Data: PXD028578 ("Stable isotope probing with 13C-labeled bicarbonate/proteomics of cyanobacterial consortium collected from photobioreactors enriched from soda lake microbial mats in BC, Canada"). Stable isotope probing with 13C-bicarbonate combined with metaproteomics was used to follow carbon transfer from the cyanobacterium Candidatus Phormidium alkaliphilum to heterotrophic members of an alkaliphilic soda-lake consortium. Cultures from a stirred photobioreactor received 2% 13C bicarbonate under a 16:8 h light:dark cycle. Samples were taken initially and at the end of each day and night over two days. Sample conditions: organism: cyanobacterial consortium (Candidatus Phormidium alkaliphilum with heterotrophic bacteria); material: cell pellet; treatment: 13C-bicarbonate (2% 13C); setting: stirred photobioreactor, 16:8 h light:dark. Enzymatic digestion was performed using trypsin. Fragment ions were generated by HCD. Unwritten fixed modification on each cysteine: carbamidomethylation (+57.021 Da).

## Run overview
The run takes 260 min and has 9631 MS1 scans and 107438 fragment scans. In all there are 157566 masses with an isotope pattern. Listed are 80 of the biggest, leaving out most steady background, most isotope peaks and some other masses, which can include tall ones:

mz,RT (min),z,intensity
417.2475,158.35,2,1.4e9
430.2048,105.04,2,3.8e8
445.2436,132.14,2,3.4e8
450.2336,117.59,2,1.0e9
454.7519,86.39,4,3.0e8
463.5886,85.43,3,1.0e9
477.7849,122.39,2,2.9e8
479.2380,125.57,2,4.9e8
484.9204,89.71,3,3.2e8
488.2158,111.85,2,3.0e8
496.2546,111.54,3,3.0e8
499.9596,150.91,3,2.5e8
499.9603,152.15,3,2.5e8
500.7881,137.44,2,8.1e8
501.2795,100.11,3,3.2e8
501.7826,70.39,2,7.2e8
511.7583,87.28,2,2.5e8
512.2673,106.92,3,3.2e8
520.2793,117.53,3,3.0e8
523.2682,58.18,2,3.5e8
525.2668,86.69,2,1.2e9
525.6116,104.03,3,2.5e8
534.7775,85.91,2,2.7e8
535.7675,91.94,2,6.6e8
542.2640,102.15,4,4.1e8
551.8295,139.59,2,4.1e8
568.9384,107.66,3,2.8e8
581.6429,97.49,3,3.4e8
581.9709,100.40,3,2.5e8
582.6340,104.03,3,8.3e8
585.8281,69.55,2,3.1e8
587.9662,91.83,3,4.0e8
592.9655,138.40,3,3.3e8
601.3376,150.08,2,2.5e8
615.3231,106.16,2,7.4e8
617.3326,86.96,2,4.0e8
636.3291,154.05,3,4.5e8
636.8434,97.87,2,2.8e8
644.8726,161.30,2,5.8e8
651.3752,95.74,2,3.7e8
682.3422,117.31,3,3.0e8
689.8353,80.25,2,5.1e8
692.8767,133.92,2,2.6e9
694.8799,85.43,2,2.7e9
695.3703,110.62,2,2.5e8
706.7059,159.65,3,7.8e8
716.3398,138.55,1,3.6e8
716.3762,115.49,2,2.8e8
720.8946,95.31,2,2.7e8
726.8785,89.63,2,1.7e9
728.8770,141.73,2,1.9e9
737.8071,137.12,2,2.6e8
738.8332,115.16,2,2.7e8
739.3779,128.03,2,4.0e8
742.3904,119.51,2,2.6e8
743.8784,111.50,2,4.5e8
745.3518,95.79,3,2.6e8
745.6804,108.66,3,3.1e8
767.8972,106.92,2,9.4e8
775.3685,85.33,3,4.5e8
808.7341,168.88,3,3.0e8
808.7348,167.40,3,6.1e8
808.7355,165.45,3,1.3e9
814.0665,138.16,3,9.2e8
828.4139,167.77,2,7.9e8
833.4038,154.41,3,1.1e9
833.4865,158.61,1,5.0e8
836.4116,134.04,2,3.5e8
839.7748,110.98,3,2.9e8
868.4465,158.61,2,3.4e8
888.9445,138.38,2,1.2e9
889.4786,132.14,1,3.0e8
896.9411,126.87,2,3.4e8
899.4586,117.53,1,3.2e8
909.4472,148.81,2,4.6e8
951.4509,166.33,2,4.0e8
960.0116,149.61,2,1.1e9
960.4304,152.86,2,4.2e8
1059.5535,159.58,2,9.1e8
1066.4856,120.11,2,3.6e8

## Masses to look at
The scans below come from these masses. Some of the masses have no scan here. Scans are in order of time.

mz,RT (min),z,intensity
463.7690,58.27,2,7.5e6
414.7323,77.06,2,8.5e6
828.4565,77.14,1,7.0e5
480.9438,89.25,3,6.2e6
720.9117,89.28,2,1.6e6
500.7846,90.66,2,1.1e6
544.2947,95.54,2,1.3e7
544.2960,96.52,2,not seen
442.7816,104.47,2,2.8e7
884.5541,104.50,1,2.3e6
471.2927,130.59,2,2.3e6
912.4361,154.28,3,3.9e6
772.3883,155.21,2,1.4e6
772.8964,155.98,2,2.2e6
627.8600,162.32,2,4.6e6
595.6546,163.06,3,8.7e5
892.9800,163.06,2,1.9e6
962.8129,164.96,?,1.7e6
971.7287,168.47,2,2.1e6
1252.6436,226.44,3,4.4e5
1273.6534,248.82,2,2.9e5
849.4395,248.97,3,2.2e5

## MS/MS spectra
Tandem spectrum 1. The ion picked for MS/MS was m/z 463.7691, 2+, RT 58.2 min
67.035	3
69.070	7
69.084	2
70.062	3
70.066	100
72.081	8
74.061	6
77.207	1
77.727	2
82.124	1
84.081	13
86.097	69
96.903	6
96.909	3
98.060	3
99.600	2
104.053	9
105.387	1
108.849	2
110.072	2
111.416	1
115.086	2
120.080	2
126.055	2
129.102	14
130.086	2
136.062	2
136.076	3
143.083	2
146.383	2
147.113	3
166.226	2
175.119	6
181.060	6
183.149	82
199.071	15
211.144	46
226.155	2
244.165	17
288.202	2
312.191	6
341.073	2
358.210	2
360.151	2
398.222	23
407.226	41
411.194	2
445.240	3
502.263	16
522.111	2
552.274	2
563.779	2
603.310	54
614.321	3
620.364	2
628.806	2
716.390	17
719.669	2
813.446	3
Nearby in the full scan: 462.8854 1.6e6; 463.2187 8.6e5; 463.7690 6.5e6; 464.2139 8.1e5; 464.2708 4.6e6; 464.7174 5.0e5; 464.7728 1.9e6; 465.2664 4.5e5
Sequence: IPLTGSNPK, probability 0.99
Fragment assignments:
* 70.066 = immonium P
* 74.061 = immonium T
* 84.081 = immonium K-NH3
* 86.097 = immonium L/I
* 129.102 = y1-H2O
* 130.086 = y1-NH3
* 147.113 = y1
* 183.149 = a2
* 211.144 = b2
* 226.155 = y2-H2O
* 244.165 = y2
* 312.191 = internal PLT
* 358.210 = y3
* 360.151 = internal TGSN
* 398.222 = y8-H2O²⁺
* 407.226 = y8²⁺
* 445.240 = y4
* 502.263 = y5
* 603.310 = y6
* 716.390 = y7
* 813.446 = y8

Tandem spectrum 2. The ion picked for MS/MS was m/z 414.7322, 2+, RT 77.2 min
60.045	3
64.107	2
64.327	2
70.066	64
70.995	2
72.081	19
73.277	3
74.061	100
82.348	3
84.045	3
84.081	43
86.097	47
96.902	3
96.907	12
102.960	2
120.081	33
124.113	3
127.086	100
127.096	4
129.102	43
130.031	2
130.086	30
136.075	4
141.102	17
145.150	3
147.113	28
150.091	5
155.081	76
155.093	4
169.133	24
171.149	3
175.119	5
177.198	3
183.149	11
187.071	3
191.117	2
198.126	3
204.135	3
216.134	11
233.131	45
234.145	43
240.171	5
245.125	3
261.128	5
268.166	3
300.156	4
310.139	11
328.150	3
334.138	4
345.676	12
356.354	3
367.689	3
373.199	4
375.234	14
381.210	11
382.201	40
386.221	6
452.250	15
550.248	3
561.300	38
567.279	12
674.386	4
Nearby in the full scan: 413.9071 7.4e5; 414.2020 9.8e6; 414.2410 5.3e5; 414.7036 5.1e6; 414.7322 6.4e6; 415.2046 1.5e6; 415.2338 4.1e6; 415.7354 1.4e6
Sequence: GPLGELSR, probability 0.98
Fragment assignments:
* 60.045 = immonium S
* 70.066 = immonium P
* 84.045 = immonium E-H2O
* 86.097 = immonium L/I
* 127.086 = a2
* 155.081 = b2
* 175.119 = y1
* 240.171 = a3
* 245.125 = y2-NH3
* 268.166 = b3
* 300.156 = internal LGE
* 375.234 = y3
* 386.221 = y7²⁺
* 561.300 = y5
* 674.386 = y6

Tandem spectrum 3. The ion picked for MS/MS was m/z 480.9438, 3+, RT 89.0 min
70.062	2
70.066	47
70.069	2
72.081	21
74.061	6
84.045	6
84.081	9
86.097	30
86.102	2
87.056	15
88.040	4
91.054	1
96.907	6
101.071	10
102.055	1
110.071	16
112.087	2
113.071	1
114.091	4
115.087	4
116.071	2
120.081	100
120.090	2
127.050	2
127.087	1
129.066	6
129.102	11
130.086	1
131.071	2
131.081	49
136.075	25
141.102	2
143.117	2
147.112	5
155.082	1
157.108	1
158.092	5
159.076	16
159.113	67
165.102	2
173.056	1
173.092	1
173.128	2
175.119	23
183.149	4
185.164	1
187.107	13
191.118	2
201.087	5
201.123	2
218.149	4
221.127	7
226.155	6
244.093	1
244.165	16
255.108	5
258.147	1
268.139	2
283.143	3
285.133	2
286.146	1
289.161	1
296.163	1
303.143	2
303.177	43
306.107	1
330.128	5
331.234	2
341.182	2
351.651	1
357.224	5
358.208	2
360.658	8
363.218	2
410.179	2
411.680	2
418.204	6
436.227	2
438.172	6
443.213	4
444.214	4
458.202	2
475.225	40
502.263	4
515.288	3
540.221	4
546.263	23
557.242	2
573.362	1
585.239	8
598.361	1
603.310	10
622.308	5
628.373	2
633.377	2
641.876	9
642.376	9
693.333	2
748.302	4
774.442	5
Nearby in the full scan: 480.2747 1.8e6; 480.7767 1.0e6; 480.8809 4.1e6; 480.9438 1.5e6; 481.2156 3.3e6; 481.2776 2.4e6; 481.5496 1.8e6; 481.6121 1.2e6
Relative to scan 1, this peptide measures about 514.29 Da heavier. Shared peaks include scan 1's y1, y2, y3, y5 and y6.
Sequence: SASIRIPLTGSNPK, probability 0.99
Fragment assignments:
* 70.066 = immonium P
* 74.061 = y1²⁺
* 84.081 = immonium K-NH3
* 86.097 = immonium L/I
* 87.056 = immonium N
* 112.087 = immonium R-NH3
* 129.102 = y1-H2O
* 130.086 = y1-NH3
* 131.081 = a2
* 147.112 = y1
* 159.076 = b2
* 226.155 = y2-H2O
* 244.165 = y2
* 258.147 = b5²⁺
* 341.182 = b4-H2O
* 357.224 = internal SIR
* 358.208 = y3
* 363.218 = b7²⁺
* 502.263 = y5
* 515.288 = b5
* 598.361 = y11²⁺
* 603.310 = y6
* 628.373 = b6
* 641.876 = y12²⁺
* 642.376 = y12²⁺ M+1
Probable second peptide in the scan: DGQHFYFAGDGAR [z=3] - b2 173.056, y1 175.119, y3 303.177, y4 418.204, b4 438.172, y5 475.225, y6 546.263, b5 585.239, y7 693.333, b6 748.302

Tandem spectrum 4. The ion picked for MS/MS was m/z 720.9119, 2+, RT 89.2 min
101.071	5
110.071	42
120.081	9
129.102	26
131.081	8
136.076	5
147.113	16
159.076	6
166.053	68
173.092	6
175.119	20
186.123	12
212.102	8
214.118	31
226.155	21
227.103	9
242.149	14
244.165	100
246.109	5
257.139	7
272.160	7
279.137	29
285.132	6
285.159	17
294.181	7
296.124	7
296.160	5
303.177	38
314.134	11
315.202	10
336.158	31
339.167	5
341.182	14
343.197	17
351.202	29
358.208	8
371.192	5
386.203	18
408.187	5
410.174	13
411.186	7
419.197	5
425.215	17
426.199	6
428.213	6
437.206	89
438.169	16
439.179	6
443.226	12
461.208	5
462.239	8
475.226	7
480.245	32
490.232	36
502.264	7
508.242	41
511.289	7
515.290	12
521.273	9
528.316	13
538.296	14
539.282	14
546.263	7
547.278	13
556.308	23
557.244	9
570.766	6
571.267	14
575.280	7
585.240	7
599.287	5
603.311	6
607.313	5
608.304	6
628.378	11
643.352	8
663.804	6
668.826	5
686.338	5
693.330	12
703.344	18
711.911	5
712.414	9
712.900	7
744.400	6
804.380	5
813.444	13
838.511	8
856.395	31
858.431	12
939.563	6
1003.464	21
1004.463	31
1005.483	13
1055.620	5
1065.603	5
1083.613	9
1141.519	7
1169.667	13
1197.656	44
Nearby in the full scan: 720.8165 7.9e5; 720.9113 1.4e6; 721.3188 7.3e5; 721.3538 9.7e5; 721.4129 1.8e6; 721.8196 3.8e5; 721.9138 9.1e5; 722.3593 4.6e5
The same neutral mass as scan 3, at another charge and at about the same time. Recurring here: that scan's b2, b5, b6, y1, y2, y3, y5 and y6.
Sequence: SASIRIPLTGSNPK, probability 0.99
Fragment assignments:
* 129.102 = y1-H2O
* 131.081 = a2
* 147.113 = y1
* 159.076 = b2
* 226.155 = y2-H2O
* 244.165 = y2
* 246.109 = b3
* 341.182 = b4-H2O
* 358.208 = y3
* 428.213 = y4-NH3
* 502.264 = y5
* 515.290 = b5
* 603.311 = y6
* 628.378 = b6
* 711.911 = prec-H2O²⁺
* 813.444 = y8
* 838.511 = b8
* 939.563 = b9
* 1055.620 = a11
* 1065.603 = b11-H2O
* 1083.613 = b11
* 1169.667 = a12
* 1197.656 = b12
Probable second peptide in the scan: DGQHFYFAGDGAR [z=2] - y1 175.119, y3 303.177, b4 438.169, y5 475.226, y6 546.263, b5 585.240, y7 693.330, y8 856.395, y9 1003.464

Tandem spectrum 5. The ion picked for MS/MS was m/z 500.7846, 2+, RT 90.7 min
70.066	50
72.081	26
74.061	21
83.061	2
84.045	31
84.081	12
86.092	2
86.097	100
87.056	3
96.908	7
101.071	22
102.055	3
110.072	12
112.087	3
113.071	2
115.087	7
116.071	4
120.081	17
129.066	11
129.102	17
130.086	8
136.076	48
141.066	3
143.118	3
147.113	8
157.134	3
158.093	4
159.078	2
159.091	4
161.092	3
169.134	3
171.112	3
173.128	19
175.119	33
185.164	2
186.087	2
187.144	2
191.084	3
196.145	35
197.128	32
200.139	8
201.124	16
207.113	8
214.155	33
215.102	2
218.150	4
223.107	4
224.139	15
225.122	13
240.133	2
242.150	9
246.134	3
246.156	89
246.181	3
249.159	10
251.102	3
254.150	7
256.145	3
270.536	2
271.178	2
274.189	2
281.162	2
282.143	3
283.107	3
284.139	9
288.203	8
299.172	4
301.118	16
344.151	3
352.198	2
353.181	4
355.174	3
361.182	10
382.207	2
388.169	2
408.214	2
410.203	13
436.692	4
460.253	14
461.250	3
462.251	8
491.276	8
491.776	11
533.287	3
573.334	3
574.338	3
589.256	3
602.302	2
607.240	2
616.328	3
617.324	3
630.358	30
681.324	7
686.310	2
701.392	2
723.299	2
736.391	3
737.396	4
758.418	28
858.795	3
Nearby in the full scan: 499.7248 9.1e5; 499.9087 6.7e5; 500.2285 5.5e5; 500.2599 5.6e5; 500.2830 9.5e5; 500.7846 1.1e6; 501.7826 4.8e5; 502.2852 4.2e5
Sequence: QLGAGLVDAR as its M+1 isotope, probability 0.99
Fragment assignments:
* 72.081 = immonium V
* 84.045 = immonium Q-NH3
* 86.097 = immonium L/I
* 101.071 = a1
* 112.087 = immonium R-NH3
* 129.066 = internal GA
* 143.118 = internal LG-CO
* 158.093 = y1-NH3
* 171.112 = internal LG
* 175.119 = y1
* 186.087 = internal GAG
* 214.155 = a2
* 215.102 = internal VD
* 224.139 = b2-H2O
* 225.122 = b2-NH3
* 242.150 = b2
* 246.156 = y2
* 271.178 = a3
* 281.162 = b3-H2O
* 282.143 = b3-NH3
* 299.172 = b3
* 352.198 = b4-H2O
* 353.181 = b4-NH3
* 361.182 = y3
* 410.203 = b5-NH3
* 460.253 = y4
* 491.276 = prec-H2O²⁺
* 491.776 = prec-H2O²⁺ M+1
* 573.334 = y5
* 574.338 = y5 M+1
* 630.358 = y6
* 701.392 = y7
* 736.391 = b8-H2O
* 737.396 = b8-H2O M+1
* 758.418 = y8

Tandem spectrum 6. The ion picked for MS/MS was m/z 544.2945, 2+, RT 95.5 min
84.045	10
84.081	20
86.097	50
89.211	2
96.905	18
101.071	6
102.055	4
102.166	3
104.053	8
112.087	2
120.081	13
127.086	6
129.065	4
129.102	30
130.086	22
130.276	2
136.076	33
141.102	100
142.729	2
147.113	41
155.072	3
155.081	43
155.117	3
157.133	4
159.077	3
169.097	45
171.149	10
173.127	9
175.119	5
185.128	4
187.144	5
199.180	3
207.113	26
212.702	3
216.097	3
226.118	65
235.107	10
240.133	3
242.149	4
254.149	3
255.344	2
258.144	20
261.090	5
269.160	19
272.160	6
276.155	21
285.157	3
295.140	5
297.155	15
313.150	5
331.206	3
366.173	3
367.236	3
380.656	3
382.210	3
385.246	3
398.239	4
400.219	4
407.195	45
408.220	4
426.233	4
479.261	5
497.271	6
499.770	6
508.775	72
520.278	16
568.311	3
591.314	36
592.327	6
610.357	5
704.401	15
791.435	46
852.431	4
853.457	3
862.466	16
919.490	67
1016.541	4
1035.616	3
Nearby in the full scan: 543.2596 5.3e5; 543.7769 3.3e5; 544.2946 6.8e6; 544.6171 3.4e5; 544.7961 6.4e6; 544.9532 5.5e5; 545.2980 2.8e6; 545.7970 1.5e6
Sequence: no confident match

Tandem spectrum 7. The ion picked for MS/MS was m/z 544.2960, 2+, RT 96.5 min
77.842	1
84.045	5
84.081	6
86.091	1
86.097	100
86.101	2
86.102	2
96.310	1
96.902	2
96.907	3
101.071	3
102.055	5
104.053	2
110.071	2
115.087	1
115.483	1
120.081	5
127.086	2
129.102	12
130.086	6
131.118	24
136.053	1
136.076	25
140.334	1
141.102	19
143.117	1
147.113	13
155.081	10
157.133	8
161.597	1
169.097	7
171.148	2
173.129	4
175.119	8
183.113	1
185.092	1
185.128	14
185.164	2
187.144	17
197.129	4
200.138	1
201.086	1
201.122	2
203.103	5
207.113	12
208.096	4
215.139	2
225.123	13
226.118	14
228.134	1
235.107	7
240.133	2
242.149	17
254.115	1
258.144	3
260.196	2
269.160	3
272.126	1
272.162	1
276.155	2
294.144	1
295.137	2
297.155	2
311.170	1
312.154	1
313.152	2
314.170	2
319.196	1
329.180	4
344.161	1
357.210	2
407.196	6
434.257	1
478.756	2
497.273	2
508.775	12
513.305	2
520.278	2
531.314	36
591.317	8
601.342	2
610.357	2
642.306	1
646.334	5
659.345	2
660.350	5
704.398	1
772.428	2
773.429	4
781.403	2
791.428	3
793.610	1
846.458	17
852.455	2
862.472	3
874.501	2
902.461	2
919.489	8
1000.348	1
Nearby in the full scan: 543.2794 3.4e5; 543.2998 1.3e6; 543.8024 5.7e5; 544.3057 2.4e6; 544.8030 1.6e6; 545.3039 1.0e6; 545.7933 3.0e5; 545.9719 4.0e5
Sequence: unidentified

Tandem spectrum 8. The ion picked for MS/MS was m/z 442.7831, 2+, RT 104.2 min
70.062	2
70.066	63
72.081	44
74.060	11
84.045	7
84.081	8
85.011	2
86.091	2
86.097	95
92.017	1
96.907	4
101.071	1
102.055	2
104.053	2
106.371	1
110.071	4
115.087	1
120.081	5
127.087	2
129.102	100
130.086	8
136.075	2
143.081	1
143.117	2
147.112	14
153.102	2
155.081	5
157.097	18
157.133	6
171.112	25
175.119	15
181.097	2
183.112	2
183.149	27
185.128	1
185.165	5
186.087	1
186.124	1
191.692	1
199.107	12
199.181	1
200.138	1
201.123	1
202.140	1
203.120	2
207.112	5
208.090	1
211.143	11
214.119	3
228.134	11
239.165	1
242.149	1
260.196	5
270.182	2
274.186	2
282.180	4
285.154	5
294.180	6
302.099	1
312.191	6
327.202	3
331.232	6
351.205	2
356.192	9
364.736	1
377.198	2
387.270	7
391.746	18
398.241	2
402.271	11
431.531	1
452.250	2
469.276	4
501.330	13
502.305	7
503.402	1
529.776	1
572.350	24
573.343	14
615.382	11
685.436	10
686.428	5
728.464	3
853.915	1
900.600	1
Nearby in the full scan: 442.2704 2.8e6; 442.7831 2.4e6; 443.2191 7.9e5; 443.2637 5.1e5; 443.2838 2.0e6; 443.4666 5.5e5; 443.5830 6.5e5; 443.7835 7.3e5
Sequence: GVLNVAAIK, probability 0.99
Fragment assignments:
* 72.081 = immonium V
* 84.081 = immonium K-NH3
* 86.097 = immonium L/I
* 115.087 = internal AA-CO
* 129.102 = a2
* 130.086 = y1-NH3
* 143.081 = internal AA
* 143.117 = internal VA-CO
* 147.112 = y1
* 157.097 = b2
* 157.133 = internal AI-CO
* 171.112 = internal VA
* 185.128 = internal AI
* 186.124 = internal NV-CO
* 200.138 = internal LN-CO
* 214.119 = internal NV
* 228.134 = internal LN
* 242.149 = internal VAA
* 260.196 = y2
* 270.182 = b3
* 285.154 = internal NVA
* 327.202 = internal VLN
* 331.232 = y3
* 356.192 = internal NVAA
* 364.736 = y7²⁺
* 398.241 = internal LNVA
* 402.271 = y4
* 615.382 = y6
* 728.464 = y7
Probable second peptide in the scan: TPLANLVR [z=2] - y1 175.119, b2 199.107, y2 274.186, b3 312.191, y3 387.270, y5 572.350, y6 685.436

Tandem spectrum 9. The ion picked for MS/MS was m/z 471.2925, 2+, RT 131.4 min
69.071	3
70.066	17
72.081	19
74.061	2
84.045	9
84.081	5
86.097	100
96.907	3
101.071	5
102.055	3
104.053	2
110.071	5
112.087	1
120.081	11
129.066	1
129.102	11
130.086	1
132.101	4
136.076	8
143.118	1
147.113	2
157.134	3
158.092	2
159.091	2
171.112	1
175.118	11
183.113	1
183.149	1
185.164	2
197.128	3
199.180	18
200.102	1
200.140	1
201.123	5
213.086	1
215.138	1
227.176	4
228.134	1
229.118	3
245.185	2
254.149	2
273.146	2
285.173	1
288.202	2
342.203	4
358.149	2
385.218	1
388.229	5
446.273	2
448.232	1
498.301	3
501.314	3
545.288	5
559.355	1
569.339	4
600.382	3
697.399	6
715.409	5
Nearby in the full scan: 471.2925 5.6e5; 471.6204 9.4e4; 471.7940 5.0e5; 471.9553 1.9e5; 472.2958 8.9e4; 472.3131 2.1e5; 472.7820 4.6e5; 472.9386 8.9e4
Sequence: LIDVLGGVR, probability 0.75
Fragment assignments:
* 72.081 = immonium V
* 86.097 = immonium L/I
* 112.087 = immonium R-NH3
* 143.118 = internal LG-CO
* 158.092 = y1-NH3
* 171.112 = internal LG
* 175.118 = y1
* 199.180 = a2
* 201.123 = internal ID-CO
* 227.176 = b2
* 228.134 = internal LGG
* 229.118 = internal ID
* 342.203 = b3
* 388.229 = y4
* 501.314 = y5
* 600.382 = y6
* 697.399 = y7-H2O
* 715.409 = y7

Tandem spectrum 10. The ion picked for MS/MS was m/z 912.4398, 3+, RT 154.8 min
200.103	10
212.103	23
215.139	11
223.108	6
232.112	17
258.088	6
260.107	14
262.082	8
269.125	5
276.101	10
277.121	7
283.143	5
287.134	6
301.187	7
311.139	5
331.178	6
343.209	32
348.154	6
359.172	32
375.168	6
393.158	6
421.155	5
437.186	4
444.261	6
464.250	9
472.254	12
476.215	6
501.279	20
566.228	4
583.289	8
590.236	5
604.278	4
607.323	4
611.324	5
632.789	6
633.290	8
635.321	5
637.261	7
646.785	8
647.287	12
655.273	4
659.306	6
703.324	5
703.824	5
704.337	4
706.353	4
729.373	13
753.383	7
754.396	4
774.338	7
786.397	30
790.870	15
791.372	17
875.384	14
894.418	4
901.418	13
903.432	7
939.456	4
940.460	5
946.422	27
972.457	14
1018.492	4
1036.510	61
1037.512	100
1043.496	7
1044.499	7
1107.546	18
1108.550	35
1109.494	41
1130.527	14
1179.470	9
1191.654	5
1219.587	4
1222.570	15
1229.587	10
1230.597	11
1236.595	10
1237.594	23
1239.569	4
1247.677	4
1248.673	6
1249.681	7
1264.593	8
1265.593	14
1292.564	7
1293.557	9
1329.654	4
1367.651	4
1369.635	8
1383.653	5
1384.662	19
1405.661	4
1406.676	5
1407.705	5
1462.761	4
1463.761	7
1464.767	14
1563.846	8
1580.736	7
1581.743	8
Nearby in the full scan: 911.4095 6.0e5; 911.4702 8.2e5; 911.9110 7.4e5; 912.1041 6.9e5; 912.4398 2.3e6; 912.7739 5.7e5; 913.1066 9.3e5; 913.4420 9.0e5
Sequence: no reliable match

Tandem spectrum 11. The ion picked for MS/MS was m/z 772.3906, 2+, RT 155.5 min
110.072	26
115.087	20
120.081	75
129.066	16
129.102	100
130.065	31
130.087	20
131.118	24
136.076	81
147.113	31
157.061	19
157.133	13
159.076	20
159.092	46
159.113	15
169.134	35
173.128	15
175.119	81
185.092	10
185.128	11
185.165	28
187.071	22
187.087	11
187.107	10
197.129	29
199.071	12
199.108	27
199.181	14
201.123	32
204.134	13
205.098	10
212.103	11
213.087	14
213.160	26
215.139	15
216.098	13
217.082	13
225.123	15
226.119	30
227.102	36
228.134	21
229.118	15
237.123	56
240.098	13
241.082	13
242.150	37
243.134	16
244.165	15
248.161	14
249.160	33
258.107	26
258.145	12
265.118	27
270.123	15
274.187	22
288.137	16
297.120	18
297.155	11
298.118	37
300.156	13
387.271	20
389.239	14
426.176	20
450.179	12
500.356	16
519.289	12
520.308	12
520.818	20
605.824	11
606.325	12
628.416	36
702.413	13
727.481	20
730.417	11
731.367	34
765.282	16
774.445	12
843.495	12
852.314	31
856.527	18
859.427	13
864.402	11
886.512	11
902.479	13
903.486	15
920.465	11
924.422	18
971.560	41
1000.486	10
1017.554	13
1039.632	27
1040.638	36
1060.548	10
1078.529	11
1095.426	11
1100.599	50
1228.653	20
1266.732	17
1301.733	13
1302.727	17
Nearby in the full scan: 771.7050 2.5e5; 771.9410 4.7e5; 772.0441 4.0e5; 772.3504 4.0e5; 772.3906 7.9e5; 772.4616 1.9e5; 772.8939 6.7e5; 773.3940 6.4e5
Sequence: EWQEDEVQLLVR, probability 0.99
Fragment assignments:
* 159.092 = immonium W
* 175.119 = y1
* 274.187 = y2
* 288.137 = a2
* 298.118 = b2-H2O
* 387.271 = y3
* 426.176 = b3-H2O
* 500.356 = y4
* 605.824 = y10-H2O²⁺
* 606.325 = y10-NH3²⁺
* 628.416 = y5
* 727.481 = y6
* 856.527 = y7
* 971.560 = y8
* 1100.599 = y9
* 1228.653 = y10

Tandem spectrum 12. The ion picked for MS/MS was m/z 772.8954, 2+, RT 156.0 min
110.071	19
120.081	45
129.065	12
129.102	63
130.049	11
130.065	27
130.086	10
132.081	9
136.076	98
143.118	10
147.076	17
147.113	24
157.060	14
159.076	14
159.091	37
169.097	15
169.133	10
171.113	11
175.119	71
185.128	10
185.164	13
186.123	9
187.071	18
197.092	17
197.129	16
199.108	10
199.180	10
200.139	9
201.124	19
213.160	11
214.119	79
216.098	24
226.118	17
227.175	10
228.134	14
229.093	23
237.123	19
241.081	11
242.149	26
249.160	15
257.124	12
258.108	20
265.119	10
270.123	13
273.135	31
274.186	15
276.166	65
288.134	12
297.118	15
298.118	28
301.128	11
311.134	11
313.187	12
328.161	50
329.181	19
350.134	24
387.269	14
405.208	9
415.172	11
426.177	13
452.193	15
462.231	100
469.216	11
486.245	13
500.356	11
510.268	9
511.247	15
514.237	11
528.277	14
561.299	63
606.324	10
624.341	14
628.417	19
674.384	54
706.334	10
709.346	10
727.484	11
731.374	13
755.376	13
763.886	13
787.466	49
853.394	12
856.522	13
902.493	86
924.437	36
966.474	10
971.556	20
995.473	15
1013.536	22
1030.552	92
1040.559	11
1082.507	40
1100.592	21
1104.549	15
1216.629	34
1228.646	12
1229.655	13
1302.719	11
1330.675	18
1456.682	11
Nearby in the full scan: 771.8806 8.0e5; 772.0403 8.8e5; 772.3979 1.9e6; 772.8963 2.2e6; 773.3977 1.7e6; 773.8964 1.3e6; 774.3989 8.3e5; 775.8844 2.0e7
Sequence: EWQEDEVQLLVR as its M+1 isotope, probability 0.90
Fragment assignments:
* 159.091 = immonium W
* 175.119 = y1
* 274.186 = y2
* 288.134 = a2
* 298.118 = b2-H2O
* 387.269 = y3
* 426.177 = b3-H2O
* 500.356 = y4
* 606.324 = y10-NH3²⁺
* 628.417 = y5
* 727.484 = y6
* 763.886 = prec-NH3²⁺
* 856.522 = y7
* 971.556 = y8
* 1100.592 = y9
* 1228.646 = y10
* 1229.655 = y10 M+1

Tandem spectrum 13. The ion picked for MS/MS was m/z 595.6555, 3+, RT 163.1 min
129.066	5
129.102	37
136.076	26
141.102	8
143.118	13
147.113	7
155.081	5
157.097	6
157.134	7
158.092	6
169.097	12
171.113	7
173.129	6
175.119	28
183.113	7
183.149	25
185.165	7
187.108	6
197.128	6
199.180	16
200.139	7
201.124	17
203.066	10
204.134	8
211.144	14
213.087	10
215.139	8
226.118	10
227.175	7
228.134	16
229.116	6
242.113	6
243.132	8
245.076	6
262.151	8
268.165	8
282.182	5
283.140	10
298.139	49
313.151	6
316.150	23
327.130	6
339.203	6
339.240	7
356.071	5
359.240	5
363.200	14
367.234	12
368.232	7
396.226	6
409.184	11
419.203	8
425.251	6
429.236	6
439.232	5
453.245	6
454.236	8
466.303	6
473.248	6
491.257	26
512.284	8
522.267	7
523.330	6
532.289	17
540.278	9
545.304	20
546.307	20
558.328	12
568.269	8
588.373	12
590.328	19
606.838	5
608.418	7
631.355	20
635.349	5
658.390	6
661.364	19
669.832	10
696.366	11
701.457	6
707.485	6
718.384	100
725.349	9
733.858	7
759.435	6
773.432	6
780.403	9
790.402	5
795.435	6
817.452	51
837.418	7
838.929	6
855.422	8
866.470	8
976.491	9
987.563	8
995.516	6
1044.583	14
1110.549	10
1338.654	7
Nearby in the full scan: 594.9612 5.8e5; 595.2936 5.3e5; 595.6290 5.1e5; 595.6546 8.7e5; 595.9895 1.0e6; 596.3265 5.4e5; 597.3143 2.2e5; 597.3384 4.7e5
Sequence: DSILSGPAGGIVGAVQTSR, probability 0.99
Fragment assignments:
* 158.092 = y1-NH3
* 175.119 = y1
* 203.066 = b2
* 226.118 = internal GPA
* 228.134 = internal GGI
* 242.113 = internal SGP
* 262.151 = y2
* 283.140 = internal GPAG
* 298.139 = b3-H2O
* 313.151 = internal SGPA
* 316.150 = b3
* 363.200 = y3
* 396.226 = internal PAGGI
* 429.236 = b4
* 473.248 = y4-H2O
* 491.257 = y4
* 590.328 = y5
* 606.838 = y13²⁺
* 635.349 = y14²⁺
* 661.364 = y6
* 718.384 = y7
* 817.452 = y8
* 837.418 = b10-H2O
* 855.422 = b10
* 987.563 = y10
* 1044.583 = y11

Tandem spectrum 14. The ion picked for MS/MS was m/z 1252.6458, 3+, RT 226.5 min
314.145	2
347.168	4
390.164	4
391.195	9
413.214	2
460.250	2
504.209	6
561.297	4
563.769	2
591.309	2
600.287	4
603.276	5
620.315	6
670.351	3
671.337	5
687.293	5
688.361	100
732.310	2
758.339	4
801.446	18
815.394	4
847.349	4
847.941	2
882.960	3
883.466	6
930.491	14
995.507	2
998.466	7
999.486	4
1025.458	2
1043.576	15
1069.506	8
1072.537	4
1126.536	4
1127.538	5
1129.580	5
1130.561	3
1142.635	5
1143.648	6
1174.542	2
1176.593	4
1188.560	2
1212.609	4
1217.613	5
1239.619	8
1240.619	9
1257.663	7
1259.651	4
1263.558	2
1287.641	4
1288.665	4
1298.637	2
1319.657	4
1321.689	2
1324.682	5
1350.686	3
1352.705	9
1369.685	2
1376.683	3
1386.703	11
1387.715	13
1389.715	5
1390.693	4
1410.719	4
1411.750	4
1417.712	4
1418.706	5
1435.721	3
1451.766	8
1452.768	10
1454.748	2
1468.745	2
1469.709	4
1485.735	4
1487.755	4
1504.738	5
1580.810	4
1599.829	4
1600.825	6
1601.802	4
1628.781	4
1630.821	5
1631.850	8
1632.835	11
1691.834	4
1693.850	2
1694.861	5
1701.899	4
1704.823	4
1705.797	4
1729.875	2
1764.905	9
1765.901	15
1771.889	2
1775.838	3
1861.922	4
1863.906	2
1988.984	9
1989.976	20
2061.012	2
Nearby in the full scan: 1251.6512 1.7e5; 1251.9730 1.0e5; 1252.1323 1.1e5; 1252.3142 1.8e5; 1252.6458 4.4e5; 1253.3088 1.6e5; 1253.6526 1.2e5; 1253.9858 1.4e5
Sequence: YRGM(+15.99)YPTLAGLIVQNAPYDKVEDVLEIPSLSER as its M+3 isotope, probability 0.45; or YRGM(+15.99)YPTLAGLIVQ(+0.98)NAPYDKVEDVLEIPSLSER as its M+2 isotope, probability 0.30; or YRGM(+15.99)YPTLAGLIVQN(+0.98)APYDKVEDVLEIPSLSER as its M+2 isotope, probability 0.20
A deamidated peptide is hard to tell from a heavier isotope of the unmodified one.
Fragment assignments for the leading candidate:
* 314.145 = internal QNA
* 391.195 = y3
* 413.214 = internal VQNA
* 563.769 = b10²⁺
* 591.309 = y5
* 620.315 = b11²⁺
* 670.351 = y6-H2O
* 671.337 = y6-NH3
* 687.293 = b5
* 688.361 = y6
* 801.446 = y7
* 882.960 = b16²⁺
* 883.466 = b16²⁺ M+1
* 930.491 = y8
* 998.466 = b8
* 1043.576 = y9
* 1069.506 = b9
* 1126.536 = b10
* 1127.538 = b10 M+1
* 1142.635 = y10
* 1143.648 = y10 M+1
* 1239.619 = b11
* 1240.619 = y11-NH3
* 1257.663 = y11
* 1352.705 = b12
* 1369.685 = y12-NH3
* 1386.703 = y12
* 1387.715 = y12 M+1
* 1451.766 = b13
* 1452.768 = b13 M+1
* 1468.745 = y13-NH3
* 1693.850 = b15
* 1694.861 = b15 M+1
* 1764.905 = b16
* 1765.901 = b16 M+1
* 1988.984 = y17
* 1989.976 = y17 M+1

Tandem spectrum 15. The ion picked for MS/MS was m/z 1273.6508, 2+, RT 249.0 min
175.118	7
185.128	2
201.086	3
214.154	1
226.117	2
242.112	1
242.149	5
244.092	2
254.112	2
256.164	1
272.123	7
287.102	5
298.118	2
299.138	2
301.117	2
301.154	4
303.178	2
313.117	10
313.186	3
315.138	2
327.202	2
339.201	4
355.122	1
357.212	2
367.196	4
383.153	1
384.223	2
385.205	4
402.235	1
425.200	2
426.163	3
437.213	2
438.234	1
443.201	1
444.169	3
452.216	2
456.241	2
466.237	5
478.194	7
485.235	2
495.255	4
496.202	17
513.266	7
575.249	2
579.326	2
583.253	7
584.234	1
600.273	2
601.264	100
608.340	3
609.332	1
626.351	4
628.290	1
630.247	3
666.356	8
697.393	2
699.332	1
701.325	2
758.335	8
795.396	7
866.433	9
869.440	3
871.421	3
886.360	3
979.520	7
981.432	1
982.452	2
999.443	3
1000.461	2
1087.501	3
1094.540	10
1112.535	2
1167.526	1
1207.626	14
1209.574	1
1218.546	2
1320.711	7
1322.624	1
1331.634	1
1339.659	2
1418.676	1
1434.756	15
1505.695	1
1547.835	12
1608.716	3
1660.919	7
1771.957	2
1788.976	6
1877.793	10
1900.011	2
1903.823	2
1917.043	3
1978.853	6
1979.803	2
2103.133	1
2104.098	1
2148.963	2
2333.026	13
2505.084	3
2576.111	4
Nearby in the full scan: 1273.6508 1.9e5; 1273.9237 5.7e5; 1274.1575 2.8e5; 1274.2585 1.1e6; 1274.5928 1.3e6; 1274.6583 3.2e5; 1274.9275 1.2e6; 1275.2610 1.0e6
Sequence: GDAAEWQQLLNLLDLAESLYQR, probability 0.99
Fragment assignments:
* 175.118 = y1
* 244.092 = b3
* 254.112 = internal AAE-H2O
* 272.123 = internal AAE
* 303.178 = y2
* 426.163 = b5-H2O
* 443.201 = internal WQQ
* 444.169 = b5
* 456.241 = internal NLLD
* 466.237 = y3
* 579.326 = y4
* 630.247 = b6
* 666.356 = y5
* 795.396 = y6
* 866.433 = y7
* 886.360 = b8
* 979.520 = y8
* 981.432 = b9-H2O
* 999.443 = b9
* 1094.540 = y9
* 1112.535 = b10
* 1207.626 = y10
* 1320.711 = y11
* 1322.624 = b12-NH3
* 1339.659 = b12
* 1434.756 = y12
* 1547.835 = y13
* 1660.919 = y14
* 1771.957 = y15-NH3
* 1788.976 = y15
* 1900.011 = y16-NH3
* 1917.043 = y16
* 2103.133 = y17

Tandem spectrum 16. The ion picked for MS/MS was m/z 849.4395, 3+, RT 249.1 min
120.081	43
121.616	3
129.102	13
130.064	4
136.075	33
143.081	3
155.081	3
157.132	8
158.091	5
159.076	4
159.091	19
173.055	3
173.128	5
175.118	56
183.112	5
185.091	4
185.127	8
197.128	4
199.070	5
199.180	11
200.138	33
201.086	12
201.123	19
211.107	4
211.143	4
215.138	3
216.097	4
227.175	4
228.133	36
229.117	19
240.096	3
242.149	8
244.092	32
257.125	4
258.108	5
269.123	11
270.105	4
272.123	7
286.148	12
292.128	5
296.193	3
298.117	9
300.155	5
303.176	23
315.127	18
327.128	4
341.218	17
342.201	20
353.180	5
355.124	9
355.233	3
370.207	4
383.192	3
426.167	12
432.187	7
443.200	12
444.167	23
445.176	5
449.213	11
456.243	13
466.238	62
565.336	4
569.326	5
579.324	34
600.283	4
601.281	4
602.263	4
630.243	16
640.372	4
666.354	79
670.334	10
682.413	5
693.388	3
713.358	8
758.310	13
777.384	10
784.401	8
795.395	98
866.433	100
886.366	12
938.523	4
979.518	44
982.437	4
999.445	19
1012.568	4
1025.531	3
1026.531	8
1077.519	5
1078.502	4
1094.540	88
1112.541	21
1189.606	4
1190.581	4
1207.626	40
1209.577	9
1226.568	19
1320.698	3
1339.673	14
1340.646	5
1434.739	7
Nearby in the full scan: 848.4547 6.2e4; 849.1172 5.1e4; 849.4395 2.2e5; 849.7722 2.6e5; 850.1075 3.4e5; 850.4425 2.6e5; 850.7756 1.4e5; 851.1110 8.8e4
Same neutral mass as scan 15, in a different charge state and at about the same time. The peaks in common include scan 15's y5, y6, y7, y8, y9, y10, y11 and y12.
Sequence: GDAAEWQQLLNLLDLAESLYQR, probability 0.90
Fragment assignments:
* 136.075 = immonium Y
* 143.081 = internal AA
* 157.132 = internal LA-CO
* 158.091 = y1-NH3
* 159.091 = immonium W
* 173.055 = b2
* 173.128 = internal SL-CO
* 175.118 = y1
* 183.112 = internal SL-H2O
* 185.127 = internal LA
* 199.180 = internal LL-CO
* 200.138 = internal LN-CO
* 201.086 = internal AE
* 201.123 = internal SL
* 216.097 = a3
* 227.175 = internal LL
* 228.133 = internal LN
* 229.117 = internal LD
* 242.149 = internal QL
* 244.092 = b3
* 257.125 = internal QQ
* 258.108 = internal DAA
* 272.123 = internal AAE
* 286.148 = y2-NH3
* 292.128 = internal YQ
* 300.155 = internal DLA
* 303.176 = y2
* 315.127 = b4
* 341.218 = internal LLN
* 342.201 = internal LLD
* 355.233 = internal QLL
* 370.207 = internal QQL
* 443.200 = internal WQQ
* 444.167 = b5
* 449.213 = y3-NH3
* 456.243 = internal NLLD
* 466.238 = y3
* 579.324 = y4
* 630.243 = b6
* 666.354 = y5
* 758.310 = b7
* 777.384 = y6-H2O
* 795.395 = y6
* 866.433 = y7
* 886.366 = b8
* 979.518 = y8
* 999.445 = b9
* 1077.519 = y9-NH3
* 1094.540 = y9
* 1112.541 = b10
* 1189.606 = y10-H2O
* 1207.626 = y10
* 1226.568 = b11
* 1320.698 = y11
* 1339.673 = b12
* 1434.739 = y12

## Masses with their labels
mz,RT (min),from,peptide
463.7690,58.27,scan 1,IPLTGSNPK
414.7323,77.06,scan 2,GPLGELSR
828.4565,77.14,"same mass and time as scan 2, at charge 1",GPLGELSR
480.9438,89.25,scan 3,SASIRIPLTGSNPK
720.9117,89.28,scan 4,SASIRIPLTGSNPK
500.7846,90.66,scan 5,QLGAGLVDAR as its M+1 isotope
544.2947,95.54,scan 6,unknown
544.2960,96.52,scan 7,unknown
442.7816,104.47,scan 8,GVLNVAAIK
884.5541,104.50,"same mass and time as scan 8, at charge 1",GVLNVAAIK
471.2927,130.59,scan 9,LIDVLGGVR (uncertain)
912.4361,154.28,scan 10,unknown
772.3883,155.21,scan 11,EWQEDEVQLLVR
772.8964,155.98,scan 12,EWQEDEVQLLVR as its M+1 isotope
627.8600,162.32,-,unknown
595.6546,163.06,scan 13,DSILSGPAGGIVGAVQTSR
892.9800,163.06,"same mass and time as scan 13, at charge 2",DSILSGPAGGIVGAVQTSR
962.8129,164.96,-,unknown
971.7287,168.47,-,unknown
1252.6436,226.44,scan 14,YRGM(+15.99)YPTLAGLIVQNAPYDKVEDVLEIPSLSER as its M+3 isotope (uncertain)
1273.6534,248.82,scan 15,GDAAEWQQLLNLLDLAESLYQR
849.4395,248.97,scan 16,GDAAEWQQLLNLLDLAESLYQR